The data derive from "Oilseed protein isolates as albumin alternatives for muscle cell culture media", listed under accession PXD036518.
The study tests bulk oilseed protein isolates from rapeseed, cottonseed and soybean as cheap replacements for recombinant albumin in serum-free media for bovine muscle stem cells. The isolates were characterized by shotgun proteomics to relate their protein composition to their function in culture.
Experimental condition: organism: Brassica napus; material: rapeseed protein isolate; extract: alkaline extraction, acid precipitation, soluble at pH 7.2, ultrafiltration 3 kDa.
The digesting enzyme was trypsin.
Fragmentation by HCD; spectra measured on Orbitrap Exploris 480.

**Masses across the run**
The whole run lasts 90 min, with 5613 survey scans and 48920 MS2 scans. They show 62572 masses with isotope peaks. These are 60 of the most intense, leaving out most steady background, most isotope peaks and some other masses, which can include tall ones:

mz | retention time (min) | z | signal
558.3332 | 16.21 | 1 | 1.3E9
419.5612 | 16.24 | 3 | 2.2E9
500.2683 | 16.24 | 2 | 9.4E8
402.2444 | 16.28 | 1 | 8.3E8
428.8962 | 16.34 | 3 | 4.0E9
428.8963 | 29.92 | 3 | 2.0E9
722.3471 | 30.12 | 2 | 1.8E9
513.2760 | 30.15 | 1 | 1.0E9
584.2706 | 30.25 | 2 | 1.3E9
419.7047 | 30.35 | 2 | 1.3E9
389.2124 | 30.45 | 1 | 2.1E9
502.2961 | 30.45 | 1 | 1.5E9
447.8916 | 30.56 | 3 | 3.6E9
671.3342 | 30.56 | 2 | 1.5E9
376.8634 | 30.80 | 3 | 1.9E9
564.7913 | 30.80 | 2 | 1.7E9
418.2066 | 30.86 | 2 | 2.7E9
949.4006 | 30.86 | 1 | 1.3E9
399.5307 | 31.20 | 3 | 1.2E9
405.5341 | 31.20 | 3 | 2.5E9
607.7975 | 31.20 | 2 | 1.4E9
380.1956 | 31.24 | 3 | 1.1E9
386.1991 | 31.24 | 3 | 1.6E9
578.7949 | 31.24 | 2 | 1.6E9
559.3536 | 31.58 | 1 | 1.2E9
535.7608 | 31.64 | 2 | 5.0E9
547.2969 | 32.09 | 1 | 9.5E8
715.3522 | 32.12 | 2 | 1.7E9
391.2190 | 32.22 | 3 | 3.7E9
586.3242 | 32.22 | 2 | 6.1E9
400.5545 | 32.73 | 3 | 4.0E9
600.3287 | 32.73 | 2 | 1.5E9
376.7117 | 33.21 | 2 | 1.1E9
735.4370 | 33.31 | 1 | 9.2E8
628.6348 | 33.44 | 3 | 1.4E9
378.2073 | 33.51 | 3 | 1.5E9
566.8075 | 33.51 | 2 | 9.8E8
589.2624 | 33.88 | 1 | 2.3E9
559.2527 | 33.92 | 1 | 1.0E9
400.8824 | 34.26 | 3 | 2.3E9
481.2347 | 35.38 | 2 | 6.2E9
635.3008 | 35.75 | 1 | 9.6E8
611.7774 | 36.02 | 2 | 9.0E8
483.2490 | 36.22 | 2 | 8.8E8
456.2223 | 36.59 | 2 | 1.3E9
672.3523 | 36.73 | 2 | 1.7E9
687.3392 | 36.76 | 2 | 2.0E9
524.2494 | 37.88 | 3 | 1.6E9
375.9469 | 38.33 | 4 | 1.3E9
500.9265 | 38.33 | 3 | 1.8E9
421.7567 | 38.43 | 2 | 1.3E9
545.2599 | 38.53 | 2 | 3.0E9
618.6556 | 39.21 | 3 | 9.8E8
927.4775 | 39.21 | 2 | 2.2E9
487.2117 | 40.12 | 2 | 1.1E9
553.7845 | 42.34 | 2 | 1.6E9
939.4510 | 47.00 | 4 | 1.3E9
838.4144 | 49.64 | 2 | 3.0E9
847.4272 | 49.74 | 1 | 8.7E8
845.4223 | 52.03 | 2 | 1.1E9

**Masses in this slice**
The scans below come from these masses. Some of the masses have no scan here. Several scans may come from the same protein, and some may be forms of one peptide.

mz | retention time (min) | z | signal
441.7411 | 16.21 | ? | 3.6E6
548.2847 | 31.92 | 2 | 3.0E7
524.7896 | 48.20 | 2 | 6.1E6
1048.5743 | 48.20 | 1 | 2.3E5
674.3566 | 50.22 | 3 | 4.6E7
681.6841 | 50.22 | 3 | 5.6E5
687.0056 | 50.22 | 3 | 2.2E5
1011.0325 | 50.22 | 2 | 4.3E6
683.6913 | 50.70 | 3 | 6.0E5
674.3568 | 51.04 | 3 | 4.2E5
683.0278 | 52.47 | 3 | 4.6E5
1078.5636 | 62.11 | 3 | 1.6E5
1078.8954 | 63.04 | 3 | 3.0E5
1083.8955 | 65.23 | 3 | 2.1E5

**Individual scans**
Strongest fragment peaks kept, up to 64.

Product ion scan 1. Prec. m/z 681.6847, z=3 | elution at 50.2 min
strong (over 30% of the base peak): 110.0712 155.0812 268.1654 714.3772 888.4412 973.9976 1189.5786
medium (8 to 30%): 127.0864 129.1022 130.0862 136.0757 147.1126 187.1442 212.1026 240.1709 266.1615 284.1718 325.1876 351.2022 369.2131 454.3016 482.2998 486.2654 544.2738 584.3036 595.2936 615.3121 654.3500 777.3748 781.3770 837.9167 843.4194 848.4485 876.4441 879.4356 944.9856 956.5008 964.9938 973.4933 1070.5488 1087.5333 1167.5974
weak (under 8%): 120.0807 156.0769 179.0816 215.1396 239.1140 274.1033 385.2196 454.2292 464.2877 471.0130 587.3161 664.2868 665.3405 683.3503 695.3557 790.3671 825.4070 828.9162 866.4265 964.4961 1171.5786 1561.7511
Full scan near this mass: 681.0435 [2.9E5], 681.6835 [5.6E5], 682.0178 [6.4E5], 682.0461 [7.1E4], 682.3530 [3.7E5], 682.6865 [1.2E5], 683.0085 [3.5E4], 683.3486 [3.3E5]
Interpreted peaks: no ion series assigned
Candidate: not identified

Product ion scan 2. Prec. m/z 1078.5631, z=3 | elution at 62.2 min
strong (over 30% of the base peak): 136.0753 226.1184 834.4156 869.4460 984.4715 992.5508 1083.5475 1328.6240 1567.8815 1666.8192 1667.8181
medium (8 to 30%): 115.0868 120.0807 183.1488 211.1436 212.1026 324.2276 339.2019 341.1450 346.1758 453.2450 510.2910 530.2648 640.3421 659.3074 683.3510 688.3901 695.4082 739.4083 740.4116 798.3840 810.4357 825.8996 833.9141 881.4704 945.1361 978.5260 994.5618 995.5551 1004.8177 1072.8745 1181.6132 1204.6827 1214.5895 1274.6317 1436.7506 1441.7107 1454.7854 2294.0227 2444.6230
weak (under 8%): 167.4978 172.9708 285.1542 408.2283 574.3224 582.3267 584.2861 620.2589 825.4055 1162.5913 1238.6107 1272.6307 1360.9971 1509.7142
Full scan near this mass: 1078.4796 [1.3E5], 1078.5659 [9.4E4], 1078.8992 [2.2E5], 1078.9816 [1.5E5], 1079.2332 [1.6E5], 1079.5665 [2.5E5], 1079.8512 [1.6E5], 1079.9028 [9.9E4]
Interpreted peaks:
m/z 530.2648: y5
m/z 659.3074: y6 +E
m/z 869.4460: y8 +PI
m/z 984.4715: y9 +D
m/z 1083.5475: y10 +V
m/z 1214.5895: y11 +M
m/z 1328.6240: y12 +N
m/z 1441.7107: y13 +L
m/z 1666.8192: y15 +PQ
m/z 833.9141: y15^2
m/z 574.3224: b5
m/z 1454.7854: b13
m/z 1567.8815: b14 +I
m/z 825.4055: y15-17^2
m/z 346.1758: b3-18
m/z 183.1488: int. PI-28
m/z 211.1436: int. PI
m/z 212.1026: int. PN
m/z 226.1184: int. PQ
m/z 324.2276: int. PII
m/z 339.2019: int. IPQ
m/z 453.2450: int. PQLN
m/z 510.2910: int. PIIAD
m/z 582.3267: int. PNKEI
m/z 584.2861: int. PQLNM
m/z 683.3510: int. PQLNMV
m/z 695.4082: int. PNKEII
m/z 136.0753: imm(Y)
m/z 825.8996: y15-17^2+i
m/z 834.4156: y15^2+i
m/z 1667.8181: y15+i
Candidate: VTYPIIADPNKEIIPQLNMVDPIENGPSR
Conf.: 0.90

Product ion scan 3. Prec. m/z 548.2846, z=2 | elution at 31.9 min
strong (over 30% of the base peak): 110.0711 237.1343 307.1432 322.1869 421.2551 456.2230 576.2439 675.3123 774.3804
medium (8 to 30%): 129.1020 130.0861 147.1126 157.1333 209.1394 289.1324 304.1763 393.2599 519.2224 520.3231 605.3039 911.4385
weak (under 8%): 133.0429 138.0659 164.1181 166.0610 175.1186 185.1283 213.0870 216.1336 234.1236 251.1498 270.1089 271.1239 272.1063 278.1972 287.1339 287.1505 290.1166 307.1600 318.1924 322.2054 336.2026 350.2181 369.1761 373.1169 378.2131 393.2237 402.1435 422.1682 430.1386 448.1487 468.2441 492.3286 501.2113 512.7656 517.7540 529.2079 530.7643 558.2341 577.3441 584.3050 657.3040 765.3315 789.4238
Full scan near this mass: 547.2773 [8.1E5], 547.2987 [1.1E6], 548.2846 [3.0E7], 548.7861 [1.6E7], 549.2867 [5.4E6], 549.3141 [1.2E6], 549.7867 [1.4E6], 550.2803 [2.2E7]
Interpreted peaks:
m/z 147.1126: y1 +K
m/z 307.1432: y2 +C[+57.0215]
m/z 422.1682: y3 +D
m/z 519.2224: y4 +P
m/z 576.2439: y5 +G
m/z 675.3123: y6 +V
m/z 774.3804: y7 +V
m/z 911.4385: y8 +H
m/z 456.2230: y8^2
m/z 512.7656: y9^2 +L
m/z 185.1283: b2 +AL
m/z 322.1869: b3 +H
m/z 421.2551: b4 +V
m/z 520.3231: b5 +V
m/z 577.3441: b6 +G
m/z 789.4238: b8 +PD
m/z 129.1020: y1-18
m/z 130.0861: y1-17
m/z 289.1324: y2-18
m/z 290.1166: y2-17
m/z 501.2113: y4-18
m/z 558.2341: y5-18
m/z 657.3040: y6-18
m/z 304.1763: b3-18
m/z 157.1333: a2
m/z 393.2599: a4
m/z 492.3286: a5
m/z 209.1394: int. HV-28
m/z 213.0870: int. PD
m/z 237.1343: int. HV
m/z 251.1498: int. LH
m/z 270.1089: int. GPD
m/z 336.2026: int. HVV
m/z 350.2181: int. LHV
m/z 369.1761: int. VGPD
m/z 373.1169: int. PDC[+57.0215]
m/z 393.2237: int. HVVG
m/z 430.1386: int. GPDC[+57.0215]
m/z 110.0711: imm(H)
m/z 133.0429: imm(C(cam))
Candidate: ALHVVGPDC[+57.0215]K
Conf.: 0.99

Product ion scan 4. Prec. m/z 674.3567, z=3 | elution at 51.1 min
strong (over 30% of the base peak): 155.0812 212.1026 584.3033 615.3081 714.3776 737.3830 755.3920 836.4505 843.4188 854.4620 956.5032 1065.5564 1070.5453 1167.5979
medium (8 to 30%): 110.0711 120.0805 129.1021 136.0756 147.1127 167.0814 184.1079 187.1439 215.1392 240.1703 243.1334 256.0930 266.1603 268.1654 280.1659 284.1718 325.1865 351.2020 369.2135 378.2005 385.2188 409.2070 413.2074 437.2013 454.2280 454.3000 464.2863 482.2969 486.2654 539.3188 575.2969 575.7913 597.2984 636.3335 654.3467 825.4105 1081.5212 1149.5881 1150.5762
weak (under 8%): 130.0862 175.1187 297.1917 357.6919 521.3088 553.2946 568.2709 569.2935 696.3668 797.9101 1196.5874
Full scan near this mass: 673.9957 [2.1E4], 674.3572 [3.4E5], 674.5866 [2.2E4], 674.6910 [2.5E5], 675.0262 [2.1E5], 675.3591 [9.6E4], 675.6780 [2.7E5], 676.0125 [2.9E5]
Interpreted peaks:
m/z 147.1127: y1 +K
m/z 284.1718: y2 +H
m/z 385.2188: y3 +T
m/z 486.2654: y4 +T
m/z 615.3081: y5 +E
m/z 714.3776: y6 +V
m/z 357.6919: y6^2
m/z 843.4188: y7 +E
m/z 956.5032: y8 +L
m/z 1070.5453: y9 +N
m/z 1167.5979: y10 +P
m/z 584.3033: y10^2
m/z 155.0812: b2 +PG
m/z 268.1654: b3 +I
m/z 369.2135: b4 +T
m/z 482.2969: b5 +L
m/z 539.3188: b6 +G
m/z 654.3467: b7 +D
m/z 755.3920: b8 +T
m/z 854.4620: b9 +V
m/z 1065.5564: b11 +PN
m/z 129.1021: y1-18
m/z 130.0862: y1-17
m/z 266.1603: y2-18
m/z 184.1079: y3-18^2
m/z 597.2984: y5-18
m/z 696.3668: y6-18
m/z 825.4105: y7-18
m/z 413.2074: y7-18^2
m/z 1149.5881: y10-18
m/z 1150.5762: y10-17
m/z 575.2969: y10-18^2
m/z 575.7913: y10-17^2
m/z 351.2020: b4-18
m/z 464.2863: b5-18
m/z 521.3088: b6-18
m/z 636.3335: b7-18
m/z 737.3830: b8-18
m/z 836.4505: b9-18
m/z 240.1703: a3
m/z 454.3000: a5
m/z 187.1439: int. IT-28
m/z 212.1026: int. PN
m/z 215.1392: int. IT
m/z 243.1334: int. LE
m/z 325.1865: int. PNL
m/z 454.2280: int. PNLE
m/z 553.2946: int. PNLEV
m/z 110.0711: imm(H)
Candidate: PGITLGDTVPNLEVETTHK
Conf.: 0.99

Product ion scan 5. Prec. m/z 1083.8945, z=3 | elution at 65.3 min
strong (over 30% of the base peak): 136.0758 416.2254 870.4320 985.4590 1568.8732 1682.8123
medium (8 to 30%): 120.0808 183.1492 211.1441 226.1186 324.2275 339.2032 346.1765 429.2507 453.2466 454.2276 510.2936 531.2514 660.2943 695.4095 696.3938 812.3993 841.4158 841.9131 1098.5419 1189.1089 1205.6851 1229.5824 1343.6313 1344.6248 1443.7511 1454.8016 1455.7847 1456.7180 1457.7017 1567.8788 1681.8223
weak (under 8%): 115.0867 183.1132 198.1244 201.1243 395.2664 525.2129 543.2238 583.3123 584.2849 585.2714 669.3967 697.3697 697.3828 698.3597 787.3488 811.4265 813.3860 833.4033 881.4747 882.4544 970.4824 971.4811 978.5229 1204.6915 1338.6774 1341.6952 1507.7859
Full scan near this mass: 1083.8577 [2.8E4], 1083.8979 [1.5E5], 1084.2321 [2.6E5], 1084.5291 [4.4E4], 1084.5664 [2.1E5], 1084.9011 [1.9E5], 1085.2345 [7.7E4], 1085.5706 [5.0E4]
Relative to scan 2, the neutral mass is about 15.99 Da heavier. Recurring here: scan 2's b13 and b14. Moved by the same mass, divided by the ion's charge: that scan's y12 to 1344.6248, y13 to 1457.7017, y15 to 1682.8123, y15^2 to 841.9131.
Interpreted peaks:
m/z 416.2254: y4
m/z 1344.6248: y12
m/z 1457.7017: y13 +L
m/z 1682.8123: y15 +PQ
m/z 841.9131: y15^2
m/z 1189.1089: y21^2
m/z 1338.6774: y24^2 +IAD
m/z 1443.7511: y26^2 +PI
m/z 201.1243: b2 +VT
m/z 1341.6952: b12
m/z 1454.8016: b13 +I
m/z 1567.8788: b14 +I
m/z 833.4033: y15-17^2
m/z 183.1132: b2-18
m/z 346.1765: b3-18
m/z 669.3967: b6-18
m/z 324.2275: int. PII
m/z 339.2032: int. IPQ
m/z 395.2664: int. PIIA
m/z 453.2466: int. PQLN
m/z 454.2276: int. PIEN
m/z 510.2936: int. PIIAD
m/z 695.4095: int. PNKEII
m/z 136.0758: imm(Y)
m/z 1568.8732: b14+i
Candidate: VTYPIIADPNKEIIPQLNM[+15.9949]VDPIENGPSR
Conf.: 0.90

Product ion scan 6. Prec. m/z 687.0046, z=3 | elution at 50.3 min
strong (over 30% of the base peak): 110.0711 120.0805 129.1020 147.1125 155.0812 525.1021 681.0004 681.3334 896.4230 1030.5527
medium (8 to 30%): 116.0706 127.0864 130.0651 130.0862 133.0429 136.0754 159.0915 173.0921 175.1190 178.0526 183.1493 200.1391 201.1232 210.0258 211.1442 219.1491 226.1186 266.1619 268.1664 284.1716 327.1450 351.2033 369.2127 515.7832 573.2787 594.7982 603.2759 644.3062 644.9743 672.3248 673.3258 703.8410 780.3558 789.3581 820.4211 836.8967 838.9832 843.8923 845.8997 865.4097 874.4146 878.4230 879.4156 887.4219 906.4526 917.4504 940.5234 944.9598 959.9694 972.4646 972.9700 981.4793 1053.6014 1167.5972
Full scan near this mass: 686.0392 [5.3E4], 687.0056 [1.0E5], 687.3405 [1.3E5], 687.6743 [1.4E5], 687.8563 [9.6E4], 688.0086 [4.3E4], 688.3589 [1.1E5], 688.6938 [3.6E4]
Interpreted peaks:
m/z 147.1125: y1 +K
m/z 284.1716: y2 +H
m/z 1167.5972: y10
m/z 789.3581: y14^2
m/z 845.8997: y15^2 +L
m/z 896.4230: y16^2 +T
m/z 981.4793: y18^2 +GI
m/z 155.0812: b2 +PG
m/z 268.1664: b3 +I
m/z 369.2127: b4 +T
m/z 129.1020: y1-18
m/z 130.0862: y1-17
m/z 266.1619: y2-18
m/z 780.3558: y14-18^2
m/z 836.8967: y15-18^2
m/z 887.4219: y16-18^2
m/z 972.4646: y18-18^2
m/z 972.9700: y18-17^2
m/z 351.2033: b4-18
m/z 127.0864: a2
m/z 681.0004: p-18^3
m/z 681.3334: p-17^3
m/z 201.1232: int. TV
m/z 110.0711: imm(H)
Candidate: PGITLGDTVPNLEVETTHK + a calcium ion in place of two protons (+37.947 Da) (site open)
Conf.: 0.40

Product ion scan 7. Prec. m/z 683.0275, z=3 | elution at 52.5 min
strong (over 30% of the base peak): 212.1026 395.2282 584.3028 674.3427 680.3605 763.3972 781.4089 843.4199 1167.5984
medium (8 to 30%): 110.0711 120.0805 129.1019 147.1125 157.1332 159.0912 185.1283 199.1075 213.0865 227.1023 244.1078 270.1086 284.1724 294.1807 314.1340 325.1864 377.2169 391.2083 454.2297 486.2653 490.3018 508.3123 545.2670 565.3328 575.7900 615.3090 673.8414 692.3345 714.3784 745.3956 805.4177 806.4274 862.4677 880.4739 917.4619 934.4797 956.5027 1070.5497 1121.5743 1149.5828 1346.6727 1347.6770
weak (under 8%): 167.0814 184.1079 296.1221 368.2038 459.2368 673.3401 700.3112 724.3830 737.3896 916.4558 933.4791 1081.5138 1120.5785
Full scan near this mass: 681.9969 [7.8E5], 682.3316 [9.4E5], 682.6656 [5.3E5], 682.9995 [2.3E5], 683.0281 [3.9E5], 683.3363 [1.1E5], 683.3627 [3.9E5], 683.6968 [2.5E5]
Against scan 4, the neutral mass is about 26.01 Da heavier. Shared peaks include scan 4's y4, y5, y6, y7, y8, y9, y10 and y10^2. Shifted by that mass: scan 4's b3 to 294.1807, b4 to 395.2282, b5 to 508.3123, b6 to 565.3328, b7 to 680.3605.
Interpreted peaks:
m/z 147.1125: y1 +K
m/z 284.1724: y2 +H
m/z 486.2653: y4 +TT
m/z 615.3090: y5 +E
m/z 714.3784: y6 +V
m/z 843.4199: y7 +E
m/z 956.5027: y8 +L
m/z 1070.5497: y9 +N
m/z 1167.5984: y10 +P
m/z 584.3028: y10^2
m/z 294.1807: b3 +[+26.0157]-PGI
m/z 395.2282: b4 +T
m/z 508.3123: b5 +L
m/z 565.3328: b6 +G
m/z 680.3605: b7 +D
m/z 781.4089: b8 +T
m/z 880.4739: b9 +V
m/z 129.1019: y1-18
m/z 184.1079: y3-18^2
m/z 1149.5828: y10-18
m/z 575.7900: y10-17^2
m/z 377.2169: b4-18
m/z 490.3018: b5-18
m/z 763.3972: b8-18
m/z 862.4677: b9-18
m/z 212.1026: int. PN
m/z 325.1864: int. PNL
m/z 454.2297: int. PNLE
m/z 110.0711: imm(H)
Candidate: [+26.0157]-PGITLGDTVPNLEVETTHK
Conf.: 0.85

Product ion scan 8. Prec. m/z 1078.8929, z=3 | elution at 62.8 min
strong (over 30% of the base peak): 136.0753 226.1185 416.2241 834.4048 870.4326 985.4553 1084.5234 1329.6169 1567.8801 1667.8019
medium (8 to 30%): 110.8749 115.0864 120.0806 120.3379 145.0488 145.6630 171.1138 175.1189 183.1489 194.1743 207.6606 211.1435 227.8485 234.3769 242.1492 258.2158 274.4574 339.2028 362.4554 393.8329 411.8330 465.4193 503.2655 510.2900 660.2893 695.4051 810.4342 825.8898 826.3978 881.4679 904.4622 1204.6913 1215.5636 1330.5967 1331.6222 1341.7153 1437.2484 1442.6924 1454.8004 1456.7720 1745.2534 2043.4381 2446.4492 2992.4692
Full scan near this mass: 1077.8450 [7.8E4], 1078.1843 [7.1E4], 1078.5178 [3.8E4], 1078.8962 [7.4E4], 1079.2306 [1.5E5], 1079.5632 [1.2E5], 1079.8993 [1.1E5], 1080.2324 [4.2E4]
Compared with scan 2, this peptide measures about 0.99 Da heavier. The peaks in common include scan 2's b13 and b14. Moved by the same mass: scan 2's y6 to 660.2893, y8 to 870.4326, y9 to 985.4553, y10 to 1084.5234, y11 to 1215.5636.
Interpreted peaks:
m/z 175.1189: y1 +R
m/z 416.2241: y4 +GPS
m/z 660.2893: y6 +EN[+0.9840]
m/z 870.4326: y8 +PI
m/z 985.4553: y9 +D
m/z 1084.5234: y10 +V
m/z 1215.5636: y11 +M
m/z 1329.6169: y12 +N
m/z 1442.6924: y13 +L
m/z 1667.8019: y15 +PQ
m/z 834.4048: y15^2
m/z 1341.7153: b12
m/z 1454.8004: b13 +I
m/z 1567.8801: b14 +I
m/z 825.8898: y15-17^2
m/z 183.1489: int. PI-28
m/z 211.1435: int. PI
m/z 226.1185: int. PQ
m/z 242.1492: int. QL
m/z 339.2028: int. IPQ
m/z 510.2900: int. PIIAD
m/z 695.4051: int. PNKEII
m/z 136.0753: imm(Y)
m/z 826.3978: y15-17^2+i
Candidate: VTYPIIADPNKEIIPQLNMVDPIEN[+0.9840]GPSR
Conf.: 0.90

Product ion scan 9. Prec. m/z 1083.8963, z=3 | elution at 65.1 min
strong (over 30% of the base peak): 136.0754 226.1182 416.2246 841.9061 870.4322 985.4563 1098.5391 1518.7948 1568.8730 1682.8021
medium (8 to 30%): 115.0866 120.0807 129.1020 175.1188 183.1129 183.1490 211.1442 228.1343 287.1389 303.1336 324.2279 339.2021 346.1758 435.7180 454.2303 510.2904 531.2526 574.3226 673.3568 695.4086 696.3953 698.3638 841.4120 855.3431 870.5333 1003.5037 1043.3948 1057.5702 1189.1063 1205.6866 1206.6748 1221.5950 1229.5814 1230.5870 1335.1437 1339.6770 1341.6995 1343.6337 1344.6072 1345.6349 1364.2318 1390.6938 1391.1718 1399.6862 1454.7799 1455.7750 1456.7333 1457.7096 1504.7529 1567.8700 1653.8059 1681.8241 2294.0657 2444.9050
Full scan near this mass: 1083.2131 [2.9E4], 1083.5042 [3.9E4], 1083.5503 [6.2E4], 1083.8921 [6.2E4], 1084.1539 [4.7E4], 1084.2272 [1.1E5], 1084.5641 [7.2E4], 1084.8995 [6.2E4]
Same precursor as scan 5 and at about the same time. Shared peaks include scan 5's b13, b14, y4, y12, y13, y15, y15^2 and y21^2.
Interpreted peaks:
m/z 175.1188: y1 +R
m/z 416.2246: y4 +GPS
m/z 1230.5870: y11
m/z 1344.6072: y12 +N
m/z 1457.7096: y13 +L
m/z 1682.8021: y15 +PQ
m/z 841.9061: y15^2
m/z 1189.1063: y21^2
m/z 574.3226: b5
m/z 1341.6995: b12
m/z 1454.7799: b13 +I
m/z 1567.8700: b14 +I
m/z 183.1129: b2-18
m/z 346.1758: b3-18
m/z 324.2279: int. PII
m/z 339.2021: int. IPQ
m/z 454.2303: int. PIEN
m/z 510.2904: int. PIIAD
m/z 695.4086: int. PNKEII
m/z 136.0754: imm(Y)
m/z 1455.7750: b13+i
m/z 1568.8730: b14+i
Candidate: VTYPIIADPNKEIIPQLNM[+15.9949]VDPIENGPSR
Conf.: 0.90

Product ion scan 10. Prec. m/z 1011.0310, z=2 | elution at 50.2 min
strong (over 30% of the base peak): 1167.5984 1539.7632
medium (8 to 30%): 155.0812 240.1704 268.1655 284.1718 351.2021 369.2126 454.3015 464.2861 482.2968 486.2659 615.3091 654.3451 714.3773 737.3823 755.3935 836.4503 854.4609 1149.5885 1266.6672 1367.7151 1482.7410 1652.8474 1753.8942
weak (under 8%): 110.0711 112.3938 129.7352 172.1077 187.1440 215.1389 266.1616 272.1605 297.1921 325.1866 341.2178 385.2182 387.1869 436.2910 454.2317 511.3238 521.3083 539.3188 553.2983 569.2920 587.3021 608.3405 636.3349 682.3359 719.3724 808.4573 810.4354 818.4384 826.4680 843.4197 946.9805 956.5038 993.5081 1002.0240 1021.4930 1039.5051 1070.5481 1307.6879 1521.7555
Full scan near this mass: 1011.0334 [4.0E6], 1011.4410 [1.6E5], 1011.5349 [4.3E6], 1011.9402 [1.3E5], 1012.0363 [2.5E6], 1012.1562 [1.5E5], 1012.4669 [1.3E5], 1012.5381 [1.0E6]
Same neutral mass as scan 4, in a different charge state. Shared peaks include that scan's y3, y4, y5, y6, y7, y8, y9 and y10.
Interpreted peaks:
m/z 284.1718: y2 +HK
m/z 385.2182: y3 +T
m/z 486.2659: y4 +T
m/z 615.3091: y5 +E
m/z 714.3773: y6 +V
m/z 843.4197: y7 +E
m/z 956.5038: y8 +L
m/z 1070.5481: y9 +N
m/z 1167.5984: y10 +P
m/z 1266.6672: y11 +V
m/z 1367.7151: y12 +T
m/z 1482.7410: y13 +D
m/z 1539.7632: y14 +G
m/z 1652.8474: y15 +L
m/z 1753.8942: y16 +T
m/z 155.0812: b2 +PG
m/z 268.1655: b3 +I
m/z 369.2126: b4 +T
m/z 482.2968: b5 +L
m/z 539.3188: b6 +G
m/z 654.3451: b7 +D
m/z 755.3935: b8 +T
m/z 854.4609: b9 +V
m/z 1307.6879: b13
m/z 266.1616: y2-18
m/z 1149.5885: y10-18
m/z 1521.7555: y14-18
m/z 351.2021: b4-18
m/z 464.2861: b5-18
m/z 521.3083: b6-18
m/z 636.3349: b7-18
m/z 737.3823: b8-18
m/z 836.4503: b9-18
m/z 240.1704: a3
m/z 341.2178: a4
m/z 454.3015: a5
m/z 511.3238: a6
m/z 826.4680: a9
m/z 1002.0240: p-18^2
m/z 187.1440: int. IT-28
m/z 215.1389: int. IT
m/z 272.1605: int. GIT
m/z 325.1866: int. PNL
m/z 387.1869: int. TLGD
m/z 454.2317: int. PNLE
m/z 553.2983: int. PNLEV
m/z 682.3359: int. PNLEVE
m/z 110.0711: imm(H)
Candidate: PGITLGDTVPNLEVETTHK
Conf.: 0.99

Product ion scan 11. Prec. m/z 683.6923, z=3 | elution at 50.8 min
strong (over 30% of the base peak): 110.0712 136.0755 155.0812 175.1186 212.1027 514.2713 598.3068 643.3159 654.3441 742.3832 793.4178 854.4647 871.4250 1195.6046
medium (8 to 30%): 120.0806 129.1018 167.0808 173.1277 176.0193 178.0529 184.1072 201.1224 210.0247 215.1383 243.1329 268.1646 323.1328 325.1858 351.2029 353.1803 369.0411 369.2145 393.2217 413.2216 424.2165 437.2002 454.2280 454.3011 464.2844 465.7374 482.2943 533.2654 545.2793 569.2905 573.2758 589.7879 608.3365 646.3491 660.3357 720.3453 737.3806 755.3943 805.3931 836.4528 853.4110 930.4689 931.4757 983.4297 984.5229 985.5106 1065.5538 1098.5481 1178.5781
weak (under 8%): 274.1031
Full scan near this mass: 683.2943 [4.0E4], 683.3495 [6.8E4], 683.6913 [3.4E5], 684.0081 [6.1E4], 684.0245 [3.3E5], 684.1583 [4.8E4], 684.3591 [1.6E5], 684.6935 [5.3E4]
Compared with scan 4, the neutral mass is about 28.01 Da heavier. Recurring here: that scan's b2, b3, b4, b5, b7, b8, b9 and b11. Moved by the same mass: scan 4's y3 to 413.2216, y4 to 514.2713, y5 to 643.3159, y6 to 742.3832, y7 to 871.4250.
Interpreted peaks:
m/z 413.2216: y3 +THK[+27.9949]
m/z 514.2713: y4 +T
m/z 643.3159: y5 +E
m/z 742.3832: y6 +V
m/z 871.4250: y7 +E
m/z 1098.5481: y9 +NL
m/z 1195.6046: y10 +P
m/z 598.3068: y10^2
m/z 155.0812: b2 +PG
m/z 268.1646: b3 +I
m/z 369.2145: b4 +T
m/z 482.2943: b5 +L
m/z 654.3441: b7 +GD
m/z 755.3943: b8 +T
m/z 854.4647: b9 +V
m/z 1065.5538: b11 +PN
m/z 853.4110: y7-18
m/z 1178.5781: y10-17
m/z 589.7879: y10-17^2
m/z 351.2029: b4-18
m/z 464.2844: b5-18
m/z 737.3806: b8-18
m/z 836.4528: b9-18
m/z 454.3011: a5
m/z 173.1277: int. TV-28
m/z 184.1072: int. PN-28
m/z 201.1224: int. TV
m/z 212.1027: int. PN
m/z 215.1383: int. IT
m/z 243.1329: int. LE
m/z 274.1031: int. GDT
m/z 325.1858: int. PNL
m/z 454.2280: int. PNLE
m/z 110.0712: imm(H)
Candidate: PGITLGDTVPNLEVETTHK[+27.9949]
Conf.: 0.65
Alternatives: PGITLGDTVPNLEVETT[+27.9949]HK [0.20]
Localization is not certain.

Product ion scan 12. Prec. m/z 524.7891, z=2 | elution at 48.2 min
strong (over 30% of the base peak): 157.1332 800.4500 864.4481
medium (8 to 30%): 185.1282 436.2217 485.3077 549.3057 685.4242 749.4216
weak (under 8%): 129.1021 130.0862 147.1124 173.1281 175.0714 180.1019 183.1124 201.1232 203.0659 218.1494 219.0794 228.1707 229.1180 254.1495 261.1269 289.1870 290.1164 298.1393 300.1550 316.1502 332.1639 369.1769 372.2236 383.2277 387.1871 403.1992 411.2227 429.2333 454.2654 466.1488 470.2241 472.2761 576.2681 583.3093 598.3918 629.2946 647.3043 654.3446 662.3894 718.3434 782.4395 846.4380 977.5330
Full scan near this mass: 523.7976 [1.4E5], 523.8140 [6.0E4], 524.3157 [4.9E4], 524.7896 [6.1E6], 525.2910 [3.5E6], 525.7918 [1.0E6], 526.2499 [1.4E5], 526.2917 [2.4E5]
Interpreted peaks:
m/z 147.1124: y1 +K
m/z 218.1494: y2 +A
m/z 289.1870: y3 +A
m/z 436.2217: y4 +M[+15.9949]
m/z 549.3057: y5 +L
m/z 662.3894: y6 +L
m/z 749.4216: y7 +S
m/z 864.4481: y8 +D
m/z 977.5330: y9 +L
m/z 185.1282: b2 +AL
m/z 300.1550: b3 +D
m/z 387.1871: b4 +S
m/z 129.1021: y1-18
m/z 130.0862: y1-17
m/z 201.1232: y2-17
m/z 372.2236: y4-64
m/z 485.3077: y5-64
m/z 598.3918: y6-64
m/z 685.4242: y7-64
m/z 800.4500: y8-64
m/z 846.4380: y8-18
m/z 369.1769: b4-18
m/z 157.1332: a2
m/z 175.0714: int. DS-28
m/z 203.0659: int. DS
m/z 219.0794: int. M[+15.9949]A
m/z 229.1180: int. LD
m/z 261.1269: int. LM[+15.9949]
m/z 290.1164: int. M[+15.9949]AA
m/z 298.1393: int. LDS-18
m/z 316.1502: int. LDS
m/z 332.1639: int. LM[+15.9949]A
m/z 403.1992: int. LM[+15.9949]AA
m/z 429.2333: int. LDSL
Candidate: ALDSLLM[+15.9949]AAK
Conf.: 0.99

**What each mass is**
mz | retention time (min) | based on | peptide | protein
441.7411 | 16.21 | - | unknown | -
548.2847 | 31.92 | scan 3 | ALHVVGPDC[+57.0215]K | a variant or close relative of Peroxiredoxin (A0A816L1W2)
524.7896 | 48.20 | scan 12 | ALDSLLM[+15.9949]AAK | a variant or close relative of Peroxiredoxin (A0A816L1W2)
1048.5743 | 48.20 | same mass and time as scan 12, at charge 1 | ALDSLLM[+15.9949]AAK | a variant or close relative of Peroxiredoxin (A0A816L1W2)
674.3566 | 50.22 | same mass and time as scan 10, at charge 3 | PGITLGDTVPNLEVETTHK | Peroxiredoxin (A0A816L1W2)
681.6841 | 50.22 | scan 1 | unknown | -
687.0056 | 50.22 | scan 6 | PGITLGDTVPNLEVETTHK with a calcium ion in place of two protons (+37.947 Da); the site is not settled (only a guess) | Peroxiredoxin (A0A816L1W2), if the peptide is right
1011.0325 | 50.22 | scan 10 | PGITLGDTVPNLEVETTHK | Peroxiredoxin (A0A816L1W2)
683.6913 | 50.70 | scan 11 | PGITLGDTVPNLEVETTHK[+27.9949] (site uncertain) | Peroxiredoxin (A0A816L1W2)
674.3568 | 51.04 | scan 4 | PGITLGDTVPNLEVETTHK | Peroxiredoxin (A0A816L1W2)
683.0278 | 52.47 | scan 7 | [+26.0157]-PGITLGDTVPNLEVETTHK | Peroxiredoxin (A0A816L1W2)
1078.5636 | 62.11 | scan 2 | VTYPIIADPNKEIIPQLNMVDPIENGPSR | a variant or close relative of Peroxiredoxin (A0A816L1W2)
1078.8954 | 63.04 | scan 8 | VTYPIIADPNKEIIPQLNMVDPIEN[+0.9840]GPSR | a variant or close relative of Peroxiredoxin (A0A816L1W2)
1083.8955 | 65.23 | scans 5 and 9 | VTYPIIADPNKEIIPQLNM[+15.9949]VDPIENGPSR | a variant or close relative of Peroxiredoxin (A0A816L1W2)

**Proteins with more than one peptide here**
- Scans 2, 3, 4, 5, 7, 8, 9, 10, 11 and 12: 4 peptides of Peroxiredoxin (DARMORV10_C05P35800.1, A0A816L1W2) or of its close relatives. Scan 6 may belong here too.